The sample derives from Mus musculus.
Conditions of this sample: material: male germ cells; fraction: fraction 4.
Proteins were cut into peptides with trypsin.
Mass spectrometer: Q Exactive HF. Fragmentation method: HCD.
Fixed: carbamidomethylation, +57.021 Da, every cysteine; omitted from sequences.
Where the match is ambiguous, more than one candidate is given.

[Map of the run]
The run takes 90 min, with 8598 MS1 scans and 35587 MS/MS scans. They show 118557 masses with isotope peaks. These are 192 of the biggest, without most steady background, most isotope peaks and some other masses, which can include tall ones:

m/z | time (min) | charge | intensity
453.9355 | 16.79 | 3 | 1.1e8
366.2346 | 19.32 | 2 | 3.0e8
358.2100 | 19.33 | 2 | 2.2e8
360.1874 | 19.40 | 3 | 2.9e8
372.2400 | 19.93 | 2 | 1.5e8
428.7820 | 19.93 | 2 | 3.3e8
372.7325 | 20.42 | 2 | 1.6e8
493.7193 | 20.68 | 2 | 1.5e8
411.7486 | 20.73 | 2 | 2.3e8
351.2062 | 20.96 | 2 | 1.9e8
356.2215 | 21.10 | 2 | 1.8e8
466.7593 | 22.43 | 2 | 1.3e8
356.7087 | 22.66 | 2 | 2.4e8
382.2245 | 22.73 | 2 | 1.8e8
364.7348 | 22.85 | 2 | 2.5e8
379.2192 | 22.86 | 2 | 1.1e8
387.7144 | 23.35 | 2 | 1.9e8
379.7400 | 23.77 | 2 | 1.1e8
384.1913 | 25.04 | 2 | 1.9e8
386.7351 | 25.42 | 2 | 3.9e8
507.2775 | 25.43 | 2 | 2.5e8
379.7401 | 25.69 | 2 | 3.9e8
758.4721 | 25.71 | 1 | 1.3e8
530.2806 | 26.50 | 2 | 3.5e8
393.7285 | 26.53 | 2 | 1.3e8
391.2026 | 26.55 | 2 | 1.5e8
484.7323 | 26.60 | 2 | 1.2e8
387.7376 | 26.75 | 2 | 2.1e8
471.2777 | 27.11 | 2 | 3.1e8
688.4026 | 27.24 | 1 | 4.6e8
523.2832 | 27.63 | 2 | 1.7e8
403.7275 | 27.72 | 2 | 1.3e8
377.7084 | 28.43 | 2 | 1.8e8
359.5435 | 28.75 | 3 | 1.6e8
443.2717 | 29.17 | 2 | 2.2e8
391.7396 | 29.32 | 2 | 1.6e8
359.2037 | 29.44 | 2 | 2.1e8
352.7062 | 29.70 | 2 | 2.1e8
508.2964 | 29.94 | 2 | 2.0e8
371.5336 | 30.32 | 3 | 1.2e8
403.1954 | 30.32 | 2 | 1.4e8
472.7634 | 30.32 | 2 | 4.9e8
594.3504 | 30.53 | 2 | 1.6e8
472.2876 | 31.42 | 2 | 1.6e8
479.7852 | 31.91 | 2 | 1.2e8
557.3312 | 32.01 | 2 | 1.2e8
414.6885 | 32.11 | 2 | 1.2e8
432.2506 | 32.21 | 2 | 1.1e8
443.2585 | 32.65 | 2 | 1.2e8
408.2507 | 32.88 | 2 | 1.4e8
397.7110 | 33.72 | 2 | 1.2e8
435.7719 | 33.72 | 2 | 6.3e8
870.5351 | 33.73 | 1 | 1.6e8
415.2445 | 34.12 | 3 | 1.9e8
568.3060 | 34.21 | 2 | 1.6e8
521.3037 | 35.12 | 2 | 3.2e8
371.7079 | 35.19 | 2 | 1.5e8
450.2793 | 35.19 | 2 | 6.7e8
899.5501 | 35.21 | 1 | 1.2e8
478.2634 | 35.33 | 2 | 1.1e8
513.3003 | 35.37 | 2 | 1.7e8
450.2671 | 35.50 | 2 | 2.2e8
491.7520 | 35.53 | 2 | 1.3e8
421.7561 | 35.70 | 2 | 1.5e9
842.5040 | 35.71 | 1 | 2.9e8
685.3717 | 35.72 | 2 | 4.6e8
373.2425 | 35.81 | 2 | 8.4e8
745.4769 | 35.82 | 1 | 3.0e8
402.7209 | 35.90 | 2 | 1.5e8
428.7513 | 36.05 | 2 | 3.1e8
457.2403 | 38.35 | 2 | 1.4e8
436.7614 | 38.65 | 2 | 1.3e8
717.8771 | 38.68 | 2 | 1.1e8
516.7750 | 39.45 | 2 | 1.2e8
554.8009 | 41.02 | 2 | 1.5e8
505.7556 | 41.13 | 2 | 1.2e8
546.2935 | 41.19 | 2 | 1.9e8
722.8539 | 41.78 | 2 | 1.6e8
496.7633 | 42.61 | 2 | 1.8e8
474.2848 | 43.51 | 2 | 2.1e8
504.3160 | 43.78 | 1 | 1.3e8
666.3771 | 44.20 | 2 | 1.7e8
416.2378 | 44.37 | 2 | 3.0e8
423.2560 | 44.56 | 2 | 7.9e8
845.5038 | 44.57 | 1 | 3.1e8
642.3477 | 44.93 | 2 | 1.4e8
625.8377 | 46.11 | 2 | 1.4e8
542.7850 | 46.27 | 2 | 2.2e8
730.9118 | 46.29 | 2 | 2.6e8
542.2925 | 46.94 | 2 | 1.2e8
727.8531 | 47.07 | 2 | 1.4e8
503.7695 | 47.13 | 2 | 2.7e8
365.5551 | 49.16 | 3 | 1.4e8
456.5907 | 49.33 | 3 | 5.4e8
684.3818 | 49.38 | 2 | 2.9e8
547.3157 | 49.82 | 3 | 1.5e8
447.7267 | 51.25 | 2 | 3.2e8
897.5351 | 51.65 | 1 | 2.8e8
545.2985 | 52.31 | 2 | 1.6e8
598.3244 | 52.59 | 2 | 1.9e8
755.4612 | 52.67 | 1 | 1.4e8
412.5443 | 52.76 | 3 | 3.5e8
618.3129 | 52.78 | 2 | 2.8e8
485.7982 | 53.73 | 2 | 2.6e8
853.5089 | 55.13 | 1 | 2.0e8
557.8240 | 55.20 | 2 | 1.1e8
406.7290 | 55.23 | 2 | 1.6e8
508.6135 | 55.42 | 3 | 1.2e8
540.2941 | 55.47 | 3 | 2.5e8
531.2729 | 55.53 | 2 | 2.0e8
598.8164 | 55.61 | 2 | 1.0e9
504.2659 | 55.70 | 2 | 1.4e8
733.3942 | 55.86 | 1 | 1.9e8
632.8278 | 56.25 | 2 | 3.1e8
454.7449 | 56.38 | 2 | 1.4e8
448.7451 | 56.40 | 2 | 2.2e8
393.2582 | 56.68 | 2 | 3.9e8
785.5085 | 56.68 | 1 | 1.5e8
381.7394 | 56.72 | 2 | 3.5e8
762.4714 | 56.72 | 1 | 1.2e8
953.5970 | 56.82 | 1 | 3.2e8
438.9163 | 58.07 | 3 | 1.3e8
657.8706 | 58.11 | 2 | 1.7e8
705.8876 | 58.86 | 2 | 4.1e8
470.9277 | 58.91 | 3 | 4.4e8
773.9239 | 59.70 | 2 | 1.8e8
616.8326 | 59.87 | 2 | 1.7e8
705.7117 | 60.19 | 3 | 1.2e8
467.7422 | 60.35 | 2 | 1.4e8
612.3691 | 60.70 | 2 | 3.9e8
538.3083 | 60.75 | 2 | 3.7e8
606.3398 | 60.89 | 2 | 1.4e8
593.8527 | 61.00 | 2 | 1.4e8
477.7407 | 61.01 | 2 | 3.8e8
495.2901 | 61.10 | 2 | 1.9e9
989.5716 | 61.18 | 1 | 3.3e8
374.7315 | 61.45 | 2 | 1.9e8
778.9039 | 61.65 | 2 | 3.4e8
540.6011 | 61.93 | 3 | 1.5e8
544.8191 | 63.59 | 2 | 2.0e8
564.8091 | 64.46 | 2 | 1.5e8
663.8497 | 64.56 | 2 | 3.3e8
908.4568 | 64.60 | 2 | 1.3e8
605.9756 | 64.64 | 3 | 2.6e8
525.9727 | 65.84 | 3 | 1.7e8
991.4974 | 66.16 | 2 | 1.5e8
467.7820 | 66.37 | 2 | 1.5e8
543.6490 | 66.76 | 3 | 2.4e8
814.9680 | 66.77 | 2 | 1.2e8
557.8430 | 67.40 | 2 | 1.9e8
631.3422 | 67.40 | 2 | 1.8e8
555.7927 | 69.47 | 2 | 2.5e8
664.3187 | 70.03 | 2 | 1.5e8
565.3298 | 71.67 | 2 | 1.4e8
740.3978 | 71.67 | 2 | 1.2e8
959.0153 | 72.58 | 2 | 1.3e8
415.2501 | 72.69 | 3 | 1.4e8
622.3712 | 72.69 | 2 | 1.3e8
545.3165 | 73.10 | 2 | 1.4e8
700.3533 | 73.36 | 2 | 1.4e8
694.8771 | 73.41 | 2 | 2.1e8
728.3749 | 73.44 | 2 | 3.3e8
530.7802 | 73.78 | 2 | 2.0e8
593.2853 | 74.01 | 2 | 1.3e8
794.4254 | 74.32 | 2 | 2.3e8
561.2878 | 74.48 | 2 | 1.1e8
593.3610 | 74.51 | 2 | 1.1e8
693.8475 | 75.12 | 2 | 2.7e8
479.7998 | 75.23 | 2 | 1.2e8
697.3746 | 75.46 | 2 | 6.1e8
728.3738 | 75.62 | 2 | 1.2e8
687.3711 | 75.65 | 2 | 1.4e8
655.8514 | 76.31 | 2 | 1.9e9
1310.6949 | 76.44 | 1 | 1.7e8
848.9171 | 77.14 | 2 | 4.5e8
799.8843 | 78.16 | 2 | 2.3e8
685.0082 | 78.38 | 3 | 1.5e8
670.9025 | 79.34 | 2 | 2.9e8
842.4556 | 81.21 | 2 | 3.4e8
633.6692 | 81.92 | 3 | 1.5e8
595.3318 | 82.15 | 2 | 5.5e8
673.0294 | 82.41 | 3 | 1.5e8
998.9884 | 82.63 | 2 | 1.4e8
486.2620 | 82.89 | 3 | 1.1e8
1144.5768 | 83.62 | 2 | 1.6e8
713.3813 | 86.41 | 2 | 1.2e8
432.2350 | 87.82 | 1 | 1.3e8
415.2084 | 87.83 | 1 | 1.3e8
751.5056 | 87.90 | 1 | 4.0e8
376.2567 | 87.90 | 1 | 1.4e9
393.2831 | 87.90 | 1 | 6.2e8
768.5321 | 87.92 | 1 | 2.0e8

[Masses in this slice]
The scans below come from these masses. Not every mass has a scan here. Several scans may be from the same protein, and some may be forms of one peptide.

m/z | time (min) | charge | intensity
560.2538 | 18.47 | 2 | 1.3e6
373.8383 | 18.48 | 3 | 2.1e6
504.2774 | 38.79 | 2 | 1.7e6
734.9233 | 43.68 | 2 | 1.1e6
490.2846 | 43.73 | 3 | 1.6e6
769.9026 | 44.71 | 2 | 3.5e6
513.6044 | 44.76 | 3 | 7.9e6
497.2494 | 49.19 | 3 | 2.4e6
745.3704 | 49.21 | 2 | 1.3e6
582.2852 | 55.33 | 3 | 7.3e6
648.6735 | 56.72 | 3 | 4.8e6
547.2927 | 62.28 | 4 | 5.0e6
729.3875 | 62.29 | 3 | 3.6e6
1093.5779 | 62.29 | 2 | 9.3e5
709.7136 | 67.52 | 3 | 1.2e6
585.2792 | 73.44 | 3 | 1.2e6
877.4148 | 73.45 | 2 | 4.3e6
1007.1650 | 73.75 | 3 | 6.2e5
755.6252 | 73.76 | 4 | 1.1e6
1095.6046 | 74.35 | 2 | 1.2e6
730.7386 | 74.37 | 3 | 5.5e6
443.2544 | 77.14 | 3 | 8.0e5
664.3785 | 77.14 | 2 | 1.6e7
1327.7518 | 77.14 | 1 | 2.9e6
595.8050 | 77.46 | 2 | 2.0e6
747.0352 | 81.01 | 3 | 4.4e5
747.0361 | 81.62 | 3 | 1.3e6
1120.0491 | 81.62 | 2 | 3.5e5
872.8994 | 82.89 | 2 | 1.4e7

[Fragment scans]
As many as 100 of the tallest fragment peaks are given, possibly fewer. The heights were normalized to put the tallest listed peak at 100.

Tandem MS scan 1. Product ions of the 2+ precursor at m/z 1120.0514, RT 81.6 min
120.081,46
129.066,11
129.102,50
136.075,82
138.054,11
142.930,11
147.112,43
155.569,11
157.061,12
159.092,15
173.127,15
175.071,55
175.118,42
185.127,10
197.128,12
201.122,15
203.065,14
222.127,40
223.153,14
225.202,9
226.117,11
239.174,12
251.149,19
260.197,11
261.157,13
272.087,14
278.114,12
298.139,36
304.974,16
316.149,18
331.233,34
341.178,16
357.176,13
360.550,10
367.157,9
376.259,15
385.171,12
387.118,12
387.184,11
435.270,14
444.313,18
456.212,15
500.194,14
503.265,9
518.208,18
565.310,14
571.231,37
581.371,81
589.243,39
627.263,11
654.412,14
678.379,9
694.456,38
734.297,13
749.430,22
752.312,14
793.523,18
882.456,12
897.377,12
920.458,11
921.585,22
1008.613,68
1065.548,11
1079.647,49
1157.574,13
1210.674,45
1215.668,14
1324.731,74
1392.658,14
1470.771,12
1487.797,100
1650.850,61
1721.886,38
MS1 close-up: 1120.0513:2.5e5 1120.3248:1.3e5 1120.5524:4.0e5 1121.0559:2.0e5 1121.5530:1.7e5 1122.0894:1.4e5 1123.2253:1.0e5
Shortlist:
1. DSN(deam)SLAYYNMASGAVIHLALK [0.95]
Source protein: Splicing factor 3A subunit 1 (Sf3a1, Q8K4Z5)
Identified fragments: internal GA 129.066; y1-H2O 129.102; immonium Y 136.075; y1 147.112; internal SL-CO 173.127; a2 175.071; internal LA 185.127; internal SL 201.122; b2 203.065; internal IH-CO 223.153; internal IH 251.149; y2 260.197; internal YN 278.114; internal N(deam)SL-H2O 298.139; internal N(deam)SL 316.149; y3 331.233; b4-H2O 387.118; internal N(deam)SLA 387.184; internal IHLA 435.270; y4 444.313; b5-H2O 500.194; b5 518.208; b6-H2O 571.231; y5 581.371; b6 589.243; y6 694.456; b7-H2O 734.297; b7 752.312; y7 793.523; y9 921.585; y10 1008.613; y11 1079.647; y12 1210.674; y13 1324.731; y14-NH3 1470.771; y14 1487.797; y15 1650.850; y16 1721.886

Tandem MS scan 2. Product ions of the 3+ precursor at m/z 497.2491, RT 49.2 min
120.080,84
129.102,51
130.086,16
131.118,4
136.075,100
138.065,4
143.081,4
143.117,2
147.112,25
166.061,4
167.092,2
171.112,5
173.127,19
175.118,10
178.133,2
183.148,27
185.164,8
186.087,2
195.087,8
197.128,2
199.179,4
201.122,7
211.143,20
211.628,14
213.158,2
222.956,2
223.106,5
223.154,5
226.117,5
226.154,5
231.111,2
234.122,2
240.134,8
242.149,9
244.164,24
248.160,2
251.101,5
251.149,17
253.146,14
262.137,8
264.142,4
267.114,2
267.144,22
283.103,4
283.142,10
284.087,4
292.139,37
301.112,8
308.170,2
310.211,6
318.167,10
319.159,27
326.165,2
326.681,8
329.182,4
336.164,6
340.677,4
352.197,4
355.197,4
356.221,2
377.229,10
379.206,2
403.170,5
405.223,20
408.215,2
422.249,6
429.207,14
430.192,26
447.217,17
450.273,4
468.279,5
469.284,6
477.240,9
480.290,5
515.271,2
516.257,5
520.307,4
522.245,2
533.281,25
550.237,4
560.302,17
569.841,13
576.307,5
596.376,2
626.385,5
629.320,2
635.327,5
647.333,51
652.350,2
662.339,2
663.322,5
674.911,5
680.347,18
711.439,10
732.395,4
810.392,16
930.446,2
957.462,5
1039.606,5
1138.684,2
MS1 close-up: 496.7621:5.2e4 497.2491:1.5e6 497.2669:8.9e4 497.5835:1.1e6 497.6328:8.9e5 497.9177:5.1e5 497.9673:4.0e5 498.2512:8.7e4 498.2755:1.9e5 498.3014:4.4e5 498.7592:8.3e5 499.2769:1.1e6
Shortlist:
1. PGHLQFYSLQGDK [0.99]
Source protein: WD repeat-containing protein 75 (Wdr75, Q3U821)
Identified fragments: immonium F 120.080; y1-H2O 129.102; y1-NH3 130.086; immonium Y 136.075; y1 147.112; internal GH-CO 167.092; internal SL-CO 173.127; internal QG 186.087; internal GH 195.087; internal SL 201.122; internal YS-CO 223.106; internal HL-CO 223.154; internal LQ 242.149; internal YS 251.101; internal HL 251.149; y2 262.137; a3 264.142; b5++ 267.144; b3 292.139; internal QGD 301.112; internal GHL 308.170; y3 319.159; internal SLQ 329.182; b6++ 340.677; a4 377.229; internal HLQ 379.206; b4 405.223; y4-H2O 429.207; y4-NH3 430.192; y4 447.217; b5-H2O 515.271; b5-NH3 516.257; b5 533.281; y5 560.302; y6-H2O 629.320; y6 647.333; a6 652.350; b6-H2O 662.339; b6-NH3 663.322; b6 680.347; y7 810.392; b8 930.446; y8 957.462

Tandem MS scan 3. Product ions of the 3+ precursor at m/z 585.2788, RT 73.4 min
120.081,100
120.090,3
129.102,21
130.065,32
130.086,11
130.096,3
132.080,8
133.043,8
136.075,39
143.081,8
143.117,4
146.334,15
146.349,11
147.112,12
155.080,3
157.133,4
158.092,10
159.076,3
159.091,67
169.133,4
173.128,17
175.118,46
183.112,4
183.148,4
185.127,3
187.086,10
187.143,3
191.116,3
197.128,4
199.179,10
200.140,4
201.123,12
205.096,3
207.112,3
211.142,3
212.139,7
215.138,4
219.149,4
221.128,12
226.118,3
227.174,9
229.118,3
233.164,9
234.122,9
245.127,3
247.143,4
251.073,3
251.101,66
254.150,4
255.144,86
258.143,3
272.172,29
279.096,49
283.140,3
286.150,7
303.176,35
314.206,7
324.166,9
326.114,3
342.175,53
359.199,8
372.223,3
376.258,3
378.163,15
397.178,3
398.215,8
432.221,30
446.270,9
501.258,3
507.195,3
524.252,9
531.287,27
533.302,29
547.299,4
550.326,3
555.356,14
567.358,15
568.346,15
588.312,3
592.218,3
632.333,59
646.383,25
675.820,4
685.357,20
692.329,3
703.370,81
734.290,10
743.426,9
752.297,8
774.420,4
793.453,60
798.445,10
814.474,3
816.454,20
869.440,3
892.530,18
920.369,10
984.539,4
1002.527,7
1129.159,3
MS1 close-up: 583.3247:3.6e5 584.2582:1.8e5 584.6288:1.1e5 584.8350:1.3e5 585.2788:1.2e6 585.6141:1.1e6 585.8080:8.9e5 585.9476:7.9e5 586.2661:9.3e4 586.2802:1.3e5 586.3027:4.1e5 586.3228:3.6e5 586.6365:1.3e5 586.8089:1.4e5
Shortlist:
1. AAFGCSGTWLATVEQR [0.99]
Source protein: WD repeat-containing protein 75 (Wdr75, Q3U821)
Identified fragments: immonium F 120.081; immonium C(cam) 133.043; b2 143.081; y1-NH3 158.092; immonium W 159.091; y1 175.118; y2-NH3 286.150; y2 303.176; y3 432.221; b5 507.195; y4 531.287; y5 632.333; y6-H2O 685.357; y6 703.370; b8-H2O 734.290; b8 752.297; y7-H2O 798.445; y7 816.454; b9-H2O 920.369; y8 1002.527
Likely also present: DYVFLSSALR, charge 2, m/z 585.81; its peaks: b2 279.096; b3 378.163; y4 446.270; y5 533.302; y6 646.383; y7 793.453

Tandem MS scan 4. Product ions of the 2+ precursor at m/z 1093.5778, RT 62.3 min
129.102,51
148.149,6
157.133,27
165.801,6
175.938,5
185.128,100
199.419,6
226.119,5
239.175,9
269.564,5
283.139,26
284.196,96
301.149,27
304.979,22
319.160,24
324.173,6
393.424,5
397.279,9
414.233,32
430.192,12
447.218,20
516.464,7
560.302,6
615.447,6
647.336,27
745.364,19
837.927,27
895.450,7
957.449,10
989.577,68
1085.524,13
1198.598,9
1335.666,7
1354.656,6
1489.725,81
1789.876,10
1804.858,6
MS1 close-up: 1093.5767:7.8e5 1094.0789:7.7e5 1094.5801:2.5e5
Compared with scan 2, this peptide measures about 696.42 Da heavier. Recurring here: that scan's y3, y4, y5, y6 and y8.
Shortlist:
1. ALVLN(deam)GKPGHLQFYSLQGDK [0.90]
Source protein: WD repeat-containing protein 75 (Wdr75, Q3U821)
Identified fragments: y1-H2O 129.102; a2 157.133; b2 185.128; b3 284.196; y3-H2O 301.149; y3 319.160; b4 397.279; internal LN(deam)GK 414.233; y4-NH3 430.192; y4 447.218; y5 560.302; y6 647.336; y13++ 745.364; y15++ 837.927; y16++ 895.450; y8 957.449; y9 1085.524; y10 1198.598; y11 1335.666; y13 1489.725; y16 1789.876

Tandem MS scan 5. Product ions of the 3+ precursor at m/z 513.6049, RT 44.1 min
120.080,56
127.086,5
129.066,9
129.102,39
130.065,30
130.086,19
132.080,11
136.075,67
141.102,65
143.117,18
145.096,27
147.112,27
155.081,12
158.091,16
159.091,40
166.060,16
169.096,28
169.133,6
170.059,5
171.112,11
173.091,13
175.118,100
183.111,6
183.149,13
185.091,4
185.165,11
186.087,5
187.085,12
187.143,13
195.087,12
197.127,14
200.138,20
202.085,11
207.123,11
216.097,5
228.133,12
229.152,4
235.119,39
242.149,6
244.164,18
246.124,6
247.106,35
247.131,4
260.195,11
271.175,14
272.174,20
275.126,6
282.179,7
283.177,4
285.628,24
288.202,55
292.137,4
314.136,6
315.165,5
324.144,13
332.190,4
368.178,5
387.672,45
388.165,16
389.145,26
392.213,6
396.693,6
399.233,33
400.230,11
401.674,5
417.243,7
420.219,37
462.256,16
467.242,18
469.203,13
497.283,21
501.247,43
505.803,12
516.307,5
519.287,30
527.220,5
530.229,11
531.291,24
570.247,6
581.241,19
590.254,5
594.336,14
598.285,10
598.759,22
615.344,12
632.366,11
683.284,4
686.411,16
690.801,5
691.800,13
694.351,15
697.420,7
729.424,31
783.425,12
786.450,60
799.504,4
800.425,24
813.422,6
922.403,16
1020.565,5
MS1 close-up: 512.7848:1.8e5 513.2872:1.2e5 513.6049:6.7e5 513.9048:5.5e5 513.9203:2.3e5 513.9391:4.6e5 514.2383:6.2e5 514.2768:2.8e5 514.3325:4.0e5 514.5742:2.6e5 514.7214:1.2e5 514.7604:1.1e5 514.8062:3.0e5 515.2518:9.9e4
Shortlist:
1. QYNIPHGPIVGSTR [0.99]
Source protein: Emerin (Emd, O08579)
Identified fragments: immonium Y 136.075; y1-NH3 158.091; y1 175.118; internal PHG 292.137; b6-H2O++ 368.178; b3-H2O 388.165; b3-NH3 389.145; b7-H2O++ 396.693; y4 420.219; y9++ 462.256; b4-H2O 501.247; y5 519.287; y6-NH3 615.344; y6 632.366; y7 729.424; y8 786.450; y10 1020.565

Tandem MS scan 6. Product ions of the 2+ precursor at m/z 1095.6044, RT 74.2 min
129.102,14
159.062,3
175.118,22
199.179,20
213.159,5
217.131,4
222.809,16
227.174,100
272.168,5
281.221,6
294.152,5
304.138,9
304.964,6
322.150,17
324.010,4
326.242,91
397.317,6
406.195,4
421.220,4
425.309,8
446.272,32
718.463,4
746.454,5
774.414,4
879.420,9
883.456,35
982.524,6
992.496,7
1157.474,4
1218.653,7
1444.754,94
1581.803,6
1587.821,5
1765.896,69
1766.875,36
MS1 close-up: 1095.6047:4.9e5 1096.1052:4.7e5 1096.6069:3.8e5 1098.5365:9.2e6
Shortlist:
1. ILVVPSHPELLLSSSGDGTLR [0.99]
Source protein: tRNA (guanine-N(7)-)-methyltransferase non-catalytic subunit WDR4 (Wdr4, Q9EP82)
Identified fragments: y1 175.118; a2 199.179; internal LV 213.159; b2 227.174; internal PSH-H2O 304.138; internal PSH 322.150; b3 326.242; a4 397.317; internal VPSH 421.220; b4 425.309; y4 446.272; b7 746.454; y9 879.420; y17++ 883.456; y19++ 982.524; y10 992.496; y12 1218.653; y14 1444.754; y15 1581.803; y17 1765.896

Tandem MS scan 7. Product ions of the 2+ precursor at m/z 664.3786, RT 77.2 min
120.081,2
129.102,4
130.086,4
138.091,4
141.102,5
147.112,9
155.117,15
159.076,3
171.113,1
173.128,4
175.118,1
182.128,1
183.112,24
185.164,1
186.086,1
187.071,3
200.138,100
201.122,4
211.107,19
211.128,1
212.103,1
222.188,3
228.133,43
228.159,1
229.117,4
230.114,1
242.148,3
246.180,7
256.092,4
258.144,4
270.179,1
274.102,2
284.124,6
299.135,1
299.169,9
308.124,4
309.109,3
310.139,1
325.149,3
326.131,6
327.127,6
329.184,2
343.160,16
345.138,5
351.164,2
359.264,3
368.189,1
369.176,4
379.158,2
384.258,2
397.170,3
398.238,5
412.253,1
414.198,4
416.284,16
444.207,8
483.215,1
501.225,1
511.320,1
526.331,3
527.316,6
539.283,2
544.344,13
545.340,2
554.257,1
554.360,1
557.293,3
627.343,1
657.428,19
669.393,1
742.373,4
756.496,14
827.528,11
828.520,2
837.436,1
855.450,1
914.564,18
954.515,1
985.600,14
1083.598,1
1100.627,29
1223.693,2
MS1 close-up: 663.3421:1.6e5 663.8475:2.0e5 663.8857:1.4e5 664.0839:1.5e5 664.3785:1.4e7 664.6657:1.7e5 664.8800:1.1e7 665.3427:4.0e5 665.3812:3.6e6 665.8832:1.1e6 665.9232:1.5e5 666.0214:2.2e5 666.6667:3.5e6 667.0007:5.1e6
Shortlist:
1. NLDASAVIQGLVK [0.99]
Source protein: WD repeat-containing protein 75 (Wdr75, Q3U821)
Identified fragments: y1-H2O 129.102; y1-NH3 130.086; y1 147.112; internal AS 159.076; internal AV 171.113; internal QG 186.086; internal DA 187.071; a2 200.138; internal LD-CO 201.122; b2-NH3 211.107; internal ASA-H2O 212.103; b2 228.133; internal LD 229.117; internal ASA 230.114; internal IQ 242.148; y2 246.180; internal DAS-H2O 256.092; internal SAV 258.144; internal GLV 270.179; internal DAS 274.102; internal IQG 299.169; b3-H2O 325.149; b3-NH3 326.131; b3 343.160; internal DASA 345.138; y3 359.264; b4-NH3 397.170; internal VIQG 398.238; internal AVIQ 412.253; b4 414.198; y4 416.284; b5-H2O 483.215; b5 501.225; y5-NH3 527.316; y5 544.344; b6-H2O 554.257; y6 657.428; y7 756.496; y8 827.528; y9 914.564; y10 985.600; y11-NH3 1083.598; y11 1100.627

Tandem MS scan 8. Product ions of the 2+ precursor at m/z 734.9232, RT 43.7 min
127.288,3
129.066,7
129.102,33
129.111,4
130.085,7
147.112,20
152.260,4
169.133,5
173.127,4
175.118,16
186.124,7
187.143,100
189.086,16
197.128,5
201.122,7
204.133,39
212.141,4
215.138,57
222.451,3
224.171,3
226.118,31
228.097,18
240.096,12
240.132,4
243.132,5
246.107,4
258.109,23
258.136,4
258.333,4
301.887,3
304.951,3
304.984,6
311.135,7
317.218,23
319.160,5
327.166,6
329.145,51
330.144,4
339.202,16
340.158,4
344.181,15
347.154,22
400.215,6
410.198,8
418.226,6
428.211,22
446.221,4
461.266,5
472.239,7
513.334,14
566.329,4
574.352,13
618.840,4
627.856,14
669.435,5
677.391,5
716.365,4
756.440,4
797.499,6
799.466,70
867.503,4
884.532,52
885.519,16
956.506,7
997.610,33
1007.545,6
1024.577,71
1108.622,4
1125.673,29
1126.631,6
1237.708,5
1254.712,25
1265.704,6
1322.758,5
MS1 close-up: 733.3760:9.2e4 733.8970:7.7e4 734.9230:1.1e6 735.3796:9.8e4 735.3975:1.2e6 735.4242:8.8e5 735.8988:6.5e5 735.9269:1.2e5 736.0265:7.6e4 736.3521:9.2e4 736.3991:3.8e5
Shortlist:
1. TLEQLSQRPVLGK [0.99]
Source protein: Protein downstream neighbor of Son (Donson, Q9QXP4)
Identified fragments: y1-H2O 129.102; y1-NH3 130.085; y1 147.112; internal LS-CO 173.127; y2-H2O 186.124; a2 187.143; b2-H2O 197.128; internal LS 201.122; y2 204.133; b2 215.138; internal EQ-H2O 240.096; internal LE 243.132; internal EQ 258.109; y3 317.218; b3 344.181; b4 472.239; y5 513.334; y11++ 627.856; y6 669.435; y7 797.499; y8-NH3 867.503; y8 884.532; b8 956.506; y9 997.610; y10 1125.673; y11-NH3 1237.708; y11 1254.712; b11 1265.704; b12 1322.758
Likely also present: TSGTVPQPQLLNSK, charge 2, m/z 735.40; its peaks: b2 189.086; b3 246.107; b4 347.154; b5 446.221; y5 574.352; y7 799.466; y9 1024.577

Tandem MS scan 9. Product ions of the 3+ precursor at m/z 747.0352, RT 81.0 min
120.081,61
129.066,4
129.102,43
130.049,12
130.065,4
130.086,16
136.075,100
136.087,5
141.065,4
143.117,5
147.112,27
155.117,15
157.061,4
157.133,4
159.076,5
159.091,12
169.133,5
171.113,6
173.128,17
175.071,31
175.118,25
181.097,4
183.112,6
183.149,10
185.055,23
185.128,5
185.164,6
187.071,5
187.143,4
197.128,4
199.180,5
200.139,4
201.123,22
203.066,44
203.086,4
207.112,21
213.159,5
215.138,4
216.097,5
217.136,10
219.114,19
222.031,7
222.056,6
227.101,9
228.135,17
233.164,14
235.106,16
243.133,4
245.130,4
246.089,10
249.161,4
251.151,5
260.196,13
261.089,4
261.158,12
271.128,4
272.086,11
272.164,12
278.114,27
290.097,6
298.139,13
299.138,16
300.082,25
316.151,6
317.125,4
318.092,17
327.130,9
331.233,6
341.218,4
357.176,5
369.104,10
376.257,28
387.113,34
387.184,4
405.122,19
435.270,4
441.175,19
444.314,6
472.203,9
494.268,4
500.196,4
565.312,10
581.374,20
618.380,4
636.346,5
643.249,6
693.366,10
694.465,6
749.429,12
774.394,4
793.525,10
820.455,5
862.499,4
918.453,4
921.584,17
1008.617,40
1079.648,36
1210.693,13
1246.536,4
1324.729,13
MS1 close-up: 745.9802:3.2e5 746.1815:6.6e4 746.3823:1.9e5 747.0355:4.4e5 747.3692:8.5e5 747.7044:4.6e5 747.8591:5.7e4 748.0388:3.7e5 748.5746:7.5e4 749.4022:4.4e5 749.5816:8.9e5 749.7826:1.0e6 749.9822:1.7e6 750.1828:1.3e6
Same neutral mass as scan 1, at another charge. The peaks in common include scan 1's y5, y6, y7, y9, y10, y11, y12 and y13.
Shortlist:
1. DSN(deam)SLAYYNMASGAVIHLALK [0.99]
Source protein: Splicing factor 3A subunit 1 (Sf3a1, Q8K4Z5)
Identified fragments: internal GA 129.066; y1-H2O 129.102; y1-NH3 130.086; immonium Y 136.075; internal AS-H2O 141.065; internal AV-CO 143.117; y1 147.112; internal LA-CO 157.133; internal AS 159.076; internal AV 171.113; internal SL-CO 173.128; a2 175.071; internal SL-H2O 183.112; b2-H2O 185.055; internal LA 185.128; internal VI-CO 185.164; internal SL 201.123; b2 203.066; internal MA 203.086; internal AY-CO 207.112; internal VI 213.159; internal ASG 216.097; internal GAV 228.135; internal AY 235.106; internal NM 246.089; internal IH 251.151; y2 260.196; internal YN 278.114; a3 290.097; internal N(deam)SL-H2O 298.139; internal YY-CO 299.138; b3-H2O 300.082; internal N(deam)SL 316.151; internal NMA 317.125; b3 318.092; internal YY 327.130; y3 331.233; internal GAVI 341.218; b4-H2O 387.113; internal N(deam)SLA 387.184; b4 405.122; internal IHLA 435.270; internal YYN 441.175; y4 444.314; b5-H2O 500.196; y5 581.374; y6 694.465; y7 793.525; y9 921.584; y10 1008.617; y11 1079.648; y12 1210.693; y13 1324.729

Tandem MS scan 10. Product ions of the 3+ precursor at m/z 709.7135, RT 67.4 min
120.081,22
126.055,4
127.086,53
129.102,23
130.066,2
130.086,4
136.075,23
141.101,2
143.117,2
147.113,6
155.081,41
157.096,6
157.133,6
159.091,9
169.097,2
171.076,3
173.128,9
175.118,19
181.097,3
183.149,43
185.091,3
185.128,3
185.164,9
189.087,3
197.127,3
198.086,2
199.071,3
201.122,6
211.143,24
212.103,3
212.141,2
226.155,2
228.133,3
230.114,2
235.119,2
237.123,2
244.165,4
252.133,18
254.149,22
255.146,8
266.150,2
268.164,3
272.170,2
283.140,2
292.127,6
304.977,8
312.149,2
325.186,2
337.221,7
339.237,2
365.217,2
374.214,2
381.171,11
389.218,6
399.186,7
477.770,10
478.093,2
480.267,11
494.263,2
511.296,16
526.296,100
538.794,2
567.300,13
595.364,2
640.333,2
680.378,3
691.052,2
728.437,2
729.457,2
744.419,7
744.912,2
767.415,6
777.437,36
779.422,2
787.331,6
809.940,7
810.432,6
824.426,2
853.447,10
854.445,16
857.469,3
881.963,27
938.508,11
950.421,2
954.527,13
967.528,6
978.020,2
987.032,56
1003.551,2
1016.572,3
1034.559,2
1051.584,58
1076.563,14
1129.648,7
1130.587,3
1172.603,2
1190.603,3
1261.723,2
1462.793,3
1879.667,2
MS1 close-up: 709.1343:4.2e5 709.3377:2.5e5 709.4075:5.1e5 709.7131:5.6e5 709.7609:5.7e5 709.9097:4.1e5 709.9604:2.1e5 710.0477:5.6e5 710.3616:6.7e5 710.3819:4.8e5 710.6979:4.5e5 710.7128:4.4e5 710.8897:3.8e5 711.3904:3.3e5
Shortlist:
1. GPPLGSMAALRPPLEEPAAPR [0.99]
Source protein: RNA-binding protein 42 (Rbm42, Q91V81)
Identified fragments: a2 127.086; internal PA-CO 141.101; b2 155.081; internal AL-CO 157.133; internal PA 169.097; y1 175.118; internal PL-CO 183.149; internal AL 185.128; internal PL 211.143; b3 252.133; y2-NH3 255.146; internal PLG 268.164; y2 272.170; a4 337.221; b4 365.217; y5-NH3 494.263; y5 511.296; b11++ 526.296; y10++ 538.794; y6 640.333; b15++ 744.419; y15++ 809.940; y16++ 853.447; b17++ 857.469; y17++ 881.963; y18++ 938.508; y19-H2O++ 978.020; y19++ 987.032; b11-NH3 1034.559; b11 1051.584; y10 1076.563

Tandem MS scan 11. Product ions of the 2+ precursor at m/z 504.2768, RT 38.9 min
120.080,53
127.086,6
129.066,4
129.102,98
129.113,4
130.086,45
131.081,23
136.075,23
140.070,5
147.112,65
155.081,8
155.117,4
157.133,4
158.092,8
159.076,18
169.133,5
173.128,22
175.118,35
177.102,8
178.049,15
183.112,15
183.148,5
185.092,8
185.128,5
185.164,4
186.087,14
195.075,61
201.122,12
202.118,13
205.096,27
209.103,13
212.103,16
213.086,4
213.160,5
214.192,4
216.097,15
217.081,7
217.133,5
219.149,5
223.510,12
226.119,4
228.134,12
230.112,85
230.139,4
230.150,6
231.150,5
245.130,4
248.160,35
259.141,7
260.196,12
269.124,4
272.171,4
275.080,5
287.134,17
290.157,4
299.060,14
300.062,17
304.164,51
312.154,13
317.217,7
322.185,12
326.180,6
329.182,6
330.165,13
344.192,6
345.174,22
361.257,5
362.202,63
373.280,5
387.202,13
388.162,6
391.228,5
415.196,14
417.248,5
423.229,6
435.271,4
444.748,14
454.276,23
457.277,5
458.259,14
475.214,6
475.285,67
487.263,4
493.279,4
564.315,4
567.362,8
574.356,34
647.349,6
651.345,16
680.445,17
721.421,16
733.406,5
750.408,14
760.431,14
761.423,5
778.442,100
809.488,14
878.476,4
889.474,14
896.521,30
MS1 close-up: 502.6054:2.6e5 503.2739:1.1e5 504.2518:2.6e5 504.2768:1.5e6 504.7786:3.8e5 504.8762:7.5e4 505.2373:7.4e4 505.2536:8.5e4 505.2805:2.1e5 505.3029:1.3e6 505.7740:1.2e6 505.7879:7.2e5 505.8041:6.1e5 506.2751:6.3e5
Shortlist:
1. TQGFVLNTK [0.99]
Source protein: WD repeat-containing protein 75 (Wdr75, Q3U821)
Identified fragments: immonium F 120.080; y1-H2O 129.102; y1-NH3 130.086; y1 147.112; internal QG-CO 158.092; internal GF-CO 177.102; internal VL-CO 185.164; internal QG 186.087; a2 202.118; internal GF 205.096; b2-H2O 212.103; b2-NH3 213.086; internal VL 213.160; internal NT 216.097; internal LN 228.134; b2 230.112; y2-H2O 230.150; y2 248.160; a3 259.141; b3-H2O 269.124; b3 287.134; internal GFV 304.164; internal LNT 329.182; y3-H2O 344.192; y3-NH3 345.174; y3 362.202; internal GFVL 417.248; y8-H2O++ 444.748; y4-H2O 457.277; y4-NH3 458.259; y4 475.285; y5 574.356; y6 721.421; y7-H2O 760.431; y7 778.442; y8-NH3 889.474

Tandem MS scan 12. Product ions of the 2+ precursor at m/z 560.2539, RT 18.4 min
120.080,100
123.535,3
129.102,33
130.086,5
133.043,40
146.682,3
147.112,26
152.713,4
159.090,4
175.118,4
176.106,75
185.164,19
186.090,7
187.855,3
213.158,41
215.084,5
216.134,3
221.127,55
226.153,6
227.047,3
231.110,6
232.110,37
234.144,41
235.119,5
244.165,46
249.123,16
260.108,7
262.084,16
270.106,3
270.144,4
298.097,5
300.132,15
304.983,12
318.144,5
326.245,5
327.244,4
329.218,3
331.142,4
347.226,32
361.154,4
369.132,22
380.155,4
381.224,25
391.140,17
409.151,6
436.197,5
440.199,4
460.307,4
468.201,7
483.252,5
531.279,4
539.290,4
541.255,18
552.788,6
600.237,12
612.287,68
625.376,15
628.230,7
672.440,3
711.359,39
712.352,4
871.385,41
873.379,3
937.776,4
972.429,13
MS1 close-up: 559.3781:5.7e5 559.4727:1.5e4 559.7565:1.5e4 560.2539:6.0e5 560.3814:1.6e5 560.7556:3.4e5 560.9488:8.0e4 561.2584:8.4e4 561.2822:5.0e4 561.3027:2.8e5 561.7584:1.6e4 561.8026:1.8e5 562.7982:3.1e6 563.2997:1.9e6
Shortlist:
1. FTCVACHPK [0.99]
Source protein: WD repeat-containing protein 75 (Wdr75, Q3U821)
Identified fragments: immonium F 120.080; y1-H2O 129.102; y1-NH3 130.086; immonium C(cam) 133.043; y1 147.112; a2 221.127; y2-H2O 226.153; b2-H2O 231.110; internal HP 235.119; y2 244.165; b2 249.123; internal TC 262.084; internal CH 298.097; internal CVA 331.142; internal TCV 361.154; internal ACH 369.132; y3 381.224; b3-H2O 391.140; b3 409.151; y7++ 436.197; internal VACH 468.201; y4 541.255; y5 612.287; y6 711.359; y7 871.385; y8 972.429

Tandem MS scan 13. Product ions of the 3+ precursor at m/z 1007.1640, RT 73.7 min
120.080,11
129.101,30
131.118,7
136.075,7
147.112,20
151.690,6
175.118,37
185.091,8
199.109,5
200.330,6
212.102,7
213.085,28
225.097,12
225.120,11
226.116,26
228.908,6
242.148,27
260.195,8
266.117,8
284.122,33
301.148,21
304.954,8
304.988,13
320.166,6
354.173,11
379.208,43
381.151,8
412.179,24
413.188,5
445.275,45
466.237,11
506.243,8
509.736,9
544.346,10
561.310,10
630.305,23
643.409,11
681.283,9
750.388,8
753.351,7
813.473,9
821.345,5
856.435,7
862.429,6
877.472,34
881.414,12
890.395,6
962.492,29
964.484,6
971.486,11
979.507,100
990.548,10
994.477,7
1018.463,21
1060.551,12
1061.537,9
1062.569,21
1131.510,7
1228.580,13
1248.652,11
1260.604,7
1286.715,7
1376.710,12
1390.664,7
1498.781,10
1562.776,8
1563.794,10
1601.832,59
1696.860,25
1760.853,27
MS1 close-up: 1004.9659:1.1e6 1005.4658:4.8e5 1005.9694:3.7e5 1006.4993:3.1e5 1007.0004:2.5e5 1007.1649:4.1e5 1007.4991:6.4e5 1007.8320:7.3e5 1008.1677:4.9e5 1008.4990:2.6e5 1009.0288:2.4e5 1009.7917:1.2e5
Shortlist:
1. IQHSITAQDHQPTPDSCIISM(ox)VVGQLK [0.99]
Source protein: Nuclear transport factor 2 (Nutf2, P61971)
Identified fragments: y1-H2O 129.101; y1 147.112; b2-NH3 225.120; b2 242.148; y2 260.195; internal TAQ 301.148; b3 379.208; internal QDH 381.151; y4 445.275; b4 466.237; y5 544.346; b5-H2O 561.310; b11++ 630.305; y6 643.409; y8-CH4SO 813.473; b8-NH3 862.429; y8 877.472; y9 990.548; b9 994.477; y14-CH4SO 1498.781; y14 1562.776; y16 1760.853

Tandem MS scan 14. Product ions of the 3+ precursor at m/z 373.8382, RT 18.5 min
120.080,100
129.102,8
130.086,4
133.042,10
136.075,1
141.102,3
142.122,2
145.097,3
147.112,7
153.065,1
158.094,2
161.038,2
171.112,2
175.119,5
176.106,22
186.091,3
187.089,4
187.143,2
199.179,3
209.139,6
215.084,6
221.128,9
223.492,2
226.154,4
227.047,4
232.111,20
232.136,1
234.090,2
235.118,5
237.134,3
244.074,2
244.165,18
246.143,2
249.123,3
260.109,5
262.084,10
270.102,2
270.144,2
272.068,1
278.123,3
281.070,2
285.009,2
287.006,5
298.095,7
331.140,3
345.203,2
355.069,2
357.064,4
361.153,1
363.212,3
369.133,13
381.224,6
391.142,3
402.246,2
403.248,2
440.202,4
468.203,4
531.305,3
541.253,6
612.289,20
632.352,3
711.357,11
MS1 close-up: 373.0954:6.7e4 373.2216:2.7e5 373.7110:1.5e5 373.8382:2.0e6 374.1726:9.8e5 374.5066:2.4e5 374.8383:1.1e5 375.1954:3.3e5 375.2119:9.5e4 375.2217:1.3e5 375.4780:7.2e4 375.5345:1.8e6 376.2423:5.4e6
The same neutral mass as scan 12, at another charge and at about the same time. The peaks in common include that scan's b2, y1, y2, y3, y4, y5 and y6.
Shortlist:
1. FTCVACHPK [0.99]
Source protein: WD repeat-containing protein 75 (Wdr75, Q3U821)
Identified fragments: immonium F 120.080; y1-H2O 129.102; y1-NH3 130.086; immonium C(cam) 133.042; y1 147.112; internal VA 171.112; a2 221.128; y2-H2O 226.154; internal TC-CO 234.090; internal HP 235.118; internal TC-H2O 244.074; y2 244.165; b2 249.123; internal TC 262.084; internal CH-CO 270.102; internal CH 298.095; internal CVA 331.140; internal TCV 361.153; y3-H2O 363.212; internal ACH 369.133; y3 381.224; b3-H2O 391.142; internal VACH 468.203; y4 541.253; y5 612.289; y6 711.357

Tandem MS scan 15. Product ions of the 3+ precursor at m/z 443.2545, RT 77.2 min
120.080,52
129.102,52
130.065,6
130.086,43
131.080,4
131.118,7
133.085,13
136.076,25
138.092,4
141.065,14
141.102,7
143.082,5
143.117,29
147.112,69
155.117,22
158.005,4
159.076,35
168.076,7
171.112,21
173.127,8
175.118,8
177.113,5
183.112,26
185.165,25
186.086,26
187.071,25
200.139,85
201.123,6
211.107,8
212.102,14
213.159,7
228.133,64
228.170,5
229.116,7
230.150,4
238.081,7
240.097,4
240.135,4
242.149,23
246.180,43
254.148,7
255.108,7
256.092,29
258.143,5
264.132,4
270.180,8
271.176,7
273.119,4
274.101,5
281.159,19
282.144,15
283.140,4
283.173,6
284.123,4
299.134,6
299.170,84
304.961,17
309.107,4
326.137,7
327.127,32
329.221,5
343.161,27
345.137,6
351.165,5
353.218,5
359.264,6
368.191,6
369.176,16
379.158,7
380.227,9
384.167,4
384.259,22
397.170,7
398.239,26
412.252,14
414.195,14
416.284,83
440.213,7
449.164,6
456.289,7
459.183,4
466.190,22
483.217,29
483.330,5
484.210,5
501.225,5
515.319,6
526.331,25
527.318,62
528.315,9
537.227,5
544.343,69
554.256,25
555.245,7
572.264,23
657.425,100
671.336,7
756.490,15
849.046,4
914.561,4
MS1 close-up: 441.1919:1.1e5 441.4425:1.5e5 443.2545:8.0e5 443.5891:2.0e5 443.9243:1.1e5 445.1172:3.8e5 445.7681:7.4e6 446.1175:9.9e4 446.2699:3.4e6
Same neutral mass as scan 7, at another charge and at about the same time. Recurring here: that scan's y1, y2, y3, y4, y5, y6, y7 and y9.
Shortlist:
1. NLDASAVIQGLVK [0.99]
Source protein: WD repeat-containing protein 75 (Wdr75, Q3U821)
Identified fragments: y1-H2O 129.102; y1-NH3 130.086; internal AS-CO 131.080; internal AS-H2O 141.065; internal AV-CO 143.117; y1 147.112; internal AS 159.076; internal AV 171.112; internal VI-CO 185.165; internal QG 186.086; internal DA 187.071; a2 200.139; internal LD-CO 201.123; b2-NH3 211.107; internal VI 213.159; b2 228.133; y2-H2O 228.170; internal LD 229.116; internal SAV-H2O 240.135; internal IQ 242.149; y2 246.180; internal DAS-H2O 256.092; internal SAV 258.143; internal GLV 270.180; internal DAS 274.101; internal IQG 299.170; b3-NH3 326.137; y6++ 329.221; b3 343.161; internal DASA 345.137; y3 359.264; b4-NH3 397.170; internal VIQG 398.239; internal AVIQ 412.252; b4 414.195; y4 416.284; b5-H2O 483.217; b5 501.225; y5-NH3 527.318; y5 544.343; b6-H2O 554.256; b6 572.264; y6 657.425; b7 671.336; y7 756.490; y9 914.561

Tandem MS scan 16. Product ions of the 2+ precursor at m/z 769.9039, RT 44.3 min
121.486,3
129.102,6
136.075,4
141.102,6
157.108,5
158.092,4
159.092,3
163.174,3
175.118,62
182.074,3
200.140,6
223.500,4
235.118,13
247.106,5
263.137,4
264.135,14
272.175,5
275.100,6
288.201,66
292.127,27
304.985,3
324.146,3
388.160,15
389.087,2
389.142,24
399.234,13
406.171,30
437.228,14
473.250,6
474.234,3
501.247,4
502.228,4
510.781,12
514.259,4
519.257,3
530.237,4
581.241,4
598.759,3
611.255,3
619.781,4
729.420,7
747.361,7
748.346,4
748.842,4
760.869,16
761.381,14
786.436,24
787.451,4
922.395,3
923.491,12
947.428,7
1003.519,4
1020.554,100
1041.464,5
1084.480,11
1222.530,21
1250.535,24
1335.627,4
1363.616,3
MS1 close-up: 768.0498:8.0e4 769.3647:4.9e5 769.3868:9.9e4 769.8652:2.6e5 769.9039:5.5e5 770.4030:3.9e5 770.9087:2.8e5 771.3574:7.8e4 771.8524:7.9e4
Same neutral mass as scan 5, at another charge and at about the same time. Shared peaks include that scan's y1, y7, y8 and y10.
Shortlist:
1. QYNIPHGPIVGSTR [0.99]
Source protein: Emerin (Emd, O08579)
Identified fragments: immonium Y 136.075; y1-H2O 157.108; y1-NH3 158.092; y1 175.118; internal PH 235.118; a2 264.135; b2-NH3 275.100; b2 292.127; b3-H2O 388.160; b3-NH3 389.142; b3 406.171; b4-H2O 501.247; b4-NH3 502.228; y10++ 510.781; b4 519.257; y7 729.420; y8 786.436; y10 1020.554

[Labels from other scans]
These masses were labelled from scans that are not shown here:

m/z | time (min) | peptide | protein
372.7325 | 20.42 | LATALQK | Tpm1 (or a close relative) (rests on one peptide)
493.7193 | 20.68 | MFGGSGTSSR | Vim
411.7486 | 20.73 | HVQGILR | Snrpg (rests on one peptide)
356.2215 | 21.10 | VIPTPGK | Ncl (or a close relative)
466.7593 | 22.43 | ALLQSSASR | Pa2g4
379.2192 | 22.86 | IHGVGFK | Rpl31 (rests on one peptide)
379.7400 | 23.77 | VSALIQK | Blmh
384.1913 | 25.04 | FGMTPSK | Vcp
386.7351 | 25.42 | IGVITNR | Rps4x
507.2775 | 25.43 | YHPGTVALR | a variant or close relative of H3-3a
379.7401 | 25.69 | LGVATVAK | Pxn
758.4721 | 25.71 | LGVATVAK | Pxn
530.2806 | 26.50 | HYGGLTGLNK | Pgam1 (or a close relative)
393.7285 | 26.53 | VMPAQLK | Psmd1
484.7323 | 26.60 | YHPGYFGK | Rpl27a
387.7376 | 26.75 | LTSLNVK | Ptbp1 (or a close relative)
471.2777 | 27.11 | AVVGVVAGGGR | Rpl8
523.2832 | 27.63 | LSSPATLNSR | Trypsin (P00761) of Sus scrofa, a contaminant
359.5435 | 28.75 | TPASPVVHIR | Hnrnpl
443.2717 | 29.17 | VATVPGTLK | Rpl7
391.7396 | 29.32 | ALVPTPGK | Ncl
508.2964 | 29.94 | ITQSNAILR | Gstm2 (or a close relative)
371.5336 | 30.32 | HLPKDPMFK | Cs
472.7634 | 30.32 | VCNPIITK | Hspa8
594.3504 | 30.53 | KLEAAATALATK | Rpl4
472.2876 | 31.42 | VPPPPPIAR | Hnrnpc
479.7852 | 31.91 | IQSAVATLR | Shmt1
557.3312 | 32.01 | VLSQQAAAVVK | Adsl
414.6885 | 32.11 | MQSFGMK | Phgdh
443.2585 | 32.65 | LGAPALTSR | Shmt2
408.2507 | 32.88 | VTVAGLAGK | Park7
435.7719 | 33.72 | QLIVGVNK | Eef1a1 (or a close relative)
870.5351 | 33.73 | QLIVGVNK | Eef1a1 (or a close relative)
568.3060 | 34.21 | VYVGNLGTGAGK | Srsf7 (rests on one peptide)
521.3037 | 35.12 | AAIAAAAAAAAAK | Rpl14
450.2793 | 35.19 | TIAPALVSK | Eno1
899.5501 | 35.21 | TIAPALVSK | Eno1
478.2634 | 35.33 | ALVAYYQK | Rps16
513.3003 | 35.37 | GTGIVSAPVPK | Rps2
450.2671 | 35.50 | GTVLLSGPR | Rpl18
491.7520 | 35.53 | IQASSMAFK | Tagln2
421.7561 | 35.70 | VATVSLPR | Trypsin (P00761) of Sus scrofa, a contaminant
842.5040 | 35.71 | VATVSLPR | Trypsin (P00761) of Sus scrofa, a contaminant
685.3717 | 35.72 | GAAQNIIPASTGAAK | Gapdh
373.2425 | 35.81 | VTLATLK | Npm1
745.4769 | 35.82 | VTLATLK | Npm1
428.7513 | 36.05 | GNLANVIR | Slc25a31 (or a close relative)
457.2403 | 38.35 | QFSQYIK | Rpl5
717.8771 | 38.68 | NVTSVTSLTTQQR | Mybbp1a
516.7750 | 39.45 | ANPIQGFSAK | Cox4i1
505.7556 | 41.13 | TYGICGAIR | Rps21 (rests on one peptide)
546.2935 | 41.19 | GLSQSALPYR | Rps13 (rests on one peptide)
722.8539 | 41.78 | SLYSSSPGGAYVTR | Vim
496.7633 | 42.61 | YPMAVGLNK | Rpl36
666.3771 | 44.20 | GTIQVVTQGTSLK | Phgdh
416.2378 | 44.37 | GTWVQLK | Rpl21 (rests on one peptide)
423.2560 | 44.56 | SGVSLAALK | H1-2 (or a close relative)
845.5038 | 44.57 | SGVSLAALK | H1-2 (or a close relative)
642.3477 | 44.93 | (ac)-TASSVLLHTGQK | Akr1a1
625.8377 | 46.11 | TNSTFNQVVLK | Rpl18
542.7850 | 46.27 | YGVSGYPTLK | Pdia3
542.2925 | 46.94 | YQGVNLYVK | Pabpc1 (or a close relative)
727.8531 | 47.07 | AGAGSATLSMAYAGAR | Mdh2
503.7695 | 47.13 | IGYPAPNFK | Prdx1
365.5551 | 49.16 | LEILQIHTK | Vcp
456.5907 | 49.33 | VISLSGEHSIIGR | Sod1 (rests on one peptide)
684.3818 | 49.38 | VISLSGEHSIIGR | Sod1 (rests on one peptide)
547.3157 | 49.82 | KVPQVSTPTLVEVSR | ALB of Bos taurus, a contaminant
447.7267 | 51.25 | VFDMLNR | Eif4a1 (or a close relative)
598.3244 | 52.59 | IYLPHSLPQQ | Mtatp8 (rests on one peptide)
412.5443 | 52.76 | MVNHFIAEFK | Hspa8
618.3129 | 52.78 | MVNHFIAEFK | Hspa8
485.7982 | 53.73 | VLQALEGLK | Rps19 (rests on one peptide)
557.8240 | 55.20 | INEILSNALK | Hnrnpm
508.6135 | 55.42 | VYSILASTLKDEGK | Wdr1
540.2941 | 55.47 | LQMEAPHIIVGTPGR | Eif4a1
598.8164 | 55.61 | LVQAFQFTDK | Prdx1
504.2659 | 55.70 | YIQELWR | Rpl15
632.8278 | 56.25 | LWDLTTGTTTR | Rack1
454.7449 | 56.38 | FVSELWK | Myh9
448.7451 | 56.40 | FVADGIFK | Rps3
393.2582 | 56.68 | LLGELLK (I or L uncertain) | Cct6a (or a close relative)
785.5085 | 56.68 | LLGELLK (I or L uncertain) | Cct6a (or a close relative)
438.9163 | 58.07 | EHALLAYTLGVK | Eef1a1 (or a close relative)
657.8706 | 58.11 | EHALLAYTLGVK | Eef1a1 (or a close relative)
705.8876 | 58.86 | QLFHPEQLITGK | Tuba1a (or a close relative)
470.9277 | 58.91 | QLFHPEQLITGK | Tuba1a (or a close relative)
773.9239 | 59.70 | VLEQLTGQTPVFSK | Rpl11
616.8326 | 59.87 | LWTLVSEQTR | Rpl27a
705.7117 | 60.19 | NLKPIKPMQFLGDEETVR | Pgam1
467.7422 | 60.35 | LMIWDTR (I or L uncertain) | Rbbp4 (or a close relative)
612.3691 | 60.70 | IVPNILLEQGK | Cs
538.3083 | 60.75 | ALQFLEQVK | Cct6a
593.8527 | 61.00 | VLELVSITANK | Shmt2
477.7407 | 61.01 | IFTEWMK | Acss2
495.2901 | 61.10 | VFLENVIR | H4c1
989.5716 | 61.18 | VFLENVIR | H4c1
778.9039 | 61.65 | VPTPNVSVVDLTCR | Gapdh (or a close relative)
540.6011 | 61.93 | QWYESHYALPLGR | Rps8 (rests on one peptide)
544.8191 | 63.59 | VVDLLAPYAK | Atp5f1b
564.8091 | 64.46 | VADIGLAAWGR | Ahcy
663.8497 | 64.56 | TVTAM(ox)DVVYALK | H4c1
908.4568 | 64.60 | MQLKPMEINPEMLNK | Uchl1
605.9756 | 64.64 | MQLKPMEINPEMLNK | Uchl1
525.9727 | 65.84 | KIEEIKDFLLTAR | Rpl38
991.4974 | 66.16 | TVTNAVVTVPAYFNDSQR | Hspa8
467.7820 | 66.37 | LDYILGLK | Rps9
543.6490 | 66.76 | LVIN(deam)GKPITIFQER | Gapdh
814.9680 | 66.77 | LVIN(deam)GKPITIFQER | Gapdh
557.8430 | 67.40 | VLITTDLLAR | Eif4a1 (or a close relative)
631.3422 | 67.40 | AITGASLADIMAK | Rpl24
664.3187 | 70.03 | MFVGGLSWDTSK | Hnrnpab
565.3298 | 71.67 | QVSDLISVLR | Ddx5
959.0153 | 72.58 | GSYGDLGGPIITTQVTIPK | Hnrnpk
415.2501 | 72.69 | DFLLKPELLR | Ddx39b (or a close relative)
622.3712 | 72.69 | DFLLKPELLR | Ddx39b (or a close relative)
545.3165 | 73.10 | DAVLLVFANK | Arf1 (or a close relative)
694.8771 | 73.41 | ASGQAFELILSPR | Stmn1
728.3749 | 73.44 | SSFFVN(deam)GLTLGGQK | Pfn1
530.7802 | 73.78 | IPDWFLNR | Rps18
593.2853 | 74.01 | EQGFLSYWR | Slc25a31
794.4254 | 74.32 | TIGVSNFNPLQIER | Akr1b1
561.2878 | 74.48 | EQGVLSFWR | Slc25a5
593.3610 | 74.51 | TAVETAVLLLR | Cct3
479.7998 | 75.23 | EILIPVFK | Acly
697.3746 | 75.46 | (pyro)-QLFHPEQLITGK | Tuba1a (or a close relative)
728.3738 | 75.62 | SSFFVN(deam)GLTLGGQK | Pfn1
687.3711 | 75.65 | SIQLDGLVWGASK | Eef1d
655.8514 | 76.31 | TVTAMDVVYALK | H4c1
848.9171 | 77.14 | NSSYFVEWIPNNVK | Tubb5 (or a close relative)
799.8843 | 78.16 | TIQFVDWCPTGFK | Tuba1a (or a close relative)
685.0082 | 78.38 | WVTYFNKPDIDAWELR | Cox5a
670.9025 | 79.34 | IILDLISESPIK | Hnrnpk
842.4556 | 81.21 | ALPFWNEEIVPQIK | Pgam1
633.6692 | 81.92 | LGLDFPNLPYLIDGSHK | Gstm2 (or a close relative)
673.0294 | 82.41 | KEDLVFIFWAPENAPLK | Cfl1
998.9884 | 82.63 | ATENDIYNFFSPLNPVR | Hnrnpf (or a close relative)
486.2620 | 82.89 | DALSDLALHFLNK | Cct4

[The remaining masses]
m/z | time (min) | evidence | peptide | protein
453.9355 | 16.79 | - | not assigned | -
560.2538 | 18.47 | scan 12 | FTCVACHPK | Wdr75
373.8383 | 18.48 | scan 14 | FTCVACHPK | Wdr75
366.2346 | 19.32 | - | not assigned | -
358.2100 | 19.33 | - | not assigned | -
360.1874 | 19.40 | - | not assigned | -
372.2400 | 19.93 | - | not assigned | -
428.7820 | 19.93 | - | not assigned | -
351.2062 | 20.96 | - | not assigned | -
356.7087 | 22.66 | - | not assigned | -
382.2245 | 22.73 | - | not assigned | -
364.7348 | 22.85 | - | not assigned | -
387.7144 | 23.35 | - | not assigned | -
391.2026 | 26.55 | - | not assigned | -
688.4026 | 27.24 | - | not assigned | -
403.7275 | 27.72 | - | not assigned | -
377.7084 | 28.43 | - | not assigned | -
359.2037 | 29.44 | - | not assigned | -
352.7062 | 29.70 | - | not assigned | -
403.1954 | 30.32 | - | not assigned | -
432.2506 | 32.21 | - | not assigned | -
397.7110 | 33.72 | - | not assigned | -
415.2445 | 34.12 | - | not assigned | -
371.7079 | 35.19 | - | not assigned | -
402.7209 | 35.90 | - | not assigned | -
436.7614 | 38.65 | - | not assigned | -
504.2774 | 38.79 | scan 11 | TQGFVLNTK | Wdr75
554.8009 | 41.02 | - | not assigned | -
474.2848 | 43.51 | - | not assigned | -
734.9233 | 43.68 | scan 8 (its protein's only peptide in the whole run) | TLEQLSQRPVLGK | Donson (rests on one peptide)
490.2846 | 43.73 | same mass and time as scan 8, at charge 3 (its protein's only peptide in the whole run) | TLEQLSQRPVLGK | Donson (rests on one peptide)
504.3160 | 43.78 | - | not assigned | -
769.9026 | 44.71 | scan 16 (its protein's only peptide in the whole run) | QYNIPHGPIVGSTR | Emd (rests on one peptide)
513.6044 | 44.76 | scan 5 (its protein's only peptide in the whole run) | QYNIPHGPIVGSTR | Emd (rests on one peptide)
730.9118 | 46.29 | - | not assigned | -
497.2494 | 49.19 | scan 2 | PGHLQFYSLQGDK | Wdr75
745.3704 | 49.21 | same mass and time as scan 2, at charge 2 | PGHLQFYSLQGDK | Wdr75
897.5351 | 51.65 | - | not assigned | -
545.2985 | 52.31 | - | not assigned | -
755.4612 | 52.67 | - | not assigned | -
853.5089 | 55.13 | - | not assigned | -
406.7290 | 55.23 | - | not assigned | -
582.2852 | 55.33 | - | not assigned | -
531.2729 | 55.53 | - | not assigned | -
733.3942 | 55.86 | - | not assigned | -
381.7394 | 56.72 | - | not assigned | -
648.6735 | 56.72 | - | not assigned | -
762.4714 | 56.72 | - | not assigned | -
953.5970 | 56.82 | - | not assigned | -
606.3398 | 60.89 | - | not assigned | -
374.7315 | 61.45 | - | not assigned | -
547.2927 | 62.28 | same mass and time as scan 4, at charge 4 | ALVLN(deam)GKPGHLQFYSLQGDK | Wdr75
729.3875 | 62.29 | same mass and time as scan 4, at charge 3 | ALVLN(deam)GKPGHLQFYSLQGDK | Wdr75
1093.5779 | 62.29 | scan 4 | ALVLN(deam)GKPGHLQFYSLQGDK | Wdr75
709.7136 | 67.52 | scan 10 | GPPLGSMAALRPPLEEPAAPR | Rbm42
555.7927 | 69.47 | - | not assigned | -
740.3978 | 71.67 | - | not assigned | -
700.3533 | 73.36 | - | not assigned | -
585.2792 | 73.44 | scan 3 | AAFGCSGTWLATVEQR | Wdr75
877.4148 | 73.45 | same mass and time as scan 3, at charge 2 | AAFGCSGTWLATVEQR | Wdr75
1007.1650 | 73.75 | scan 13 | IQHSITAQDHQPTPDSCIISM(ox)VVGQLK | Nutf2
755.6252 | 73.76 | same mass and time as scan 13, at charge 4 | IQHSITAQDHQPTPDSCIISM(ox)VVGQLK | Nutf2
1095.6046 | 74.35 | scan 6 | ILVVPSHPELLLSSSGDGTLR | Wdr4
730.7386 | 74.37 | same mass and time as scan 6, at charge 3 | ILVVPSHPELLLSSSGDGTLR | Wdr4
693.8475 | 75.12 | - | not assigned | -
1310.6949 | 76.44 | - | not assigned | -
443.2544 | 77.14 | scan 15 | NLDASAVIQGLVK | Wdr75
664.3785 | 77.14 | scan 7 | NLDASAVIQGLVK | Wdr75
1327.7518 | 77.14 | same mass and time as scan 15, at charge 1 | NLDASAVIQGLVK | Wdr75
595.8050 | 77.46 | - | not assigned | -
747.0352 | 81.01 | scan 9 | DSN(deam)SLAYYNMASGAVIHLALK | Sf3a1
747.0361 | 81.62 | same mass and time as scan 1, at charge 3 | DSN(deam)SLAYYNMASGAVIHLALK | Sf3a1
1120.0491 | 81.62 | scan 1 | DSN(deam)SLAYYNMASGAVIHLALK | Sf3a1
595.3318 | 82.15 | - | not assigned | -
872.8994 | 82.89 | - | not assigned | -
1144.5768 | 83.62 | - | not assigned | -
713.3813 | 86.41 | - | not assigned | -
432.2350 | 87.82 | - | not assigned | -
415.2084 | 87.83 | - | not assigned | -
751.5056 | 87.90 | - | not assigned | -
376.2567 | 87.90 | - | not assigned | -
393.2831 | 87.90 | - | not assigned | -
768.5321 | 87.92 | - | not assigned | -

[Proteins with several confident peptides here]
- Scans 2, 3, 4, 7, 11, 12, 14 and 15: 6 peptides of WD repeat-containing protein 75 (Wdr75, Q3U821). These scans cover residues 205-213, 319-331, 347-366, 392-407 and 427-435 of its 830 residues.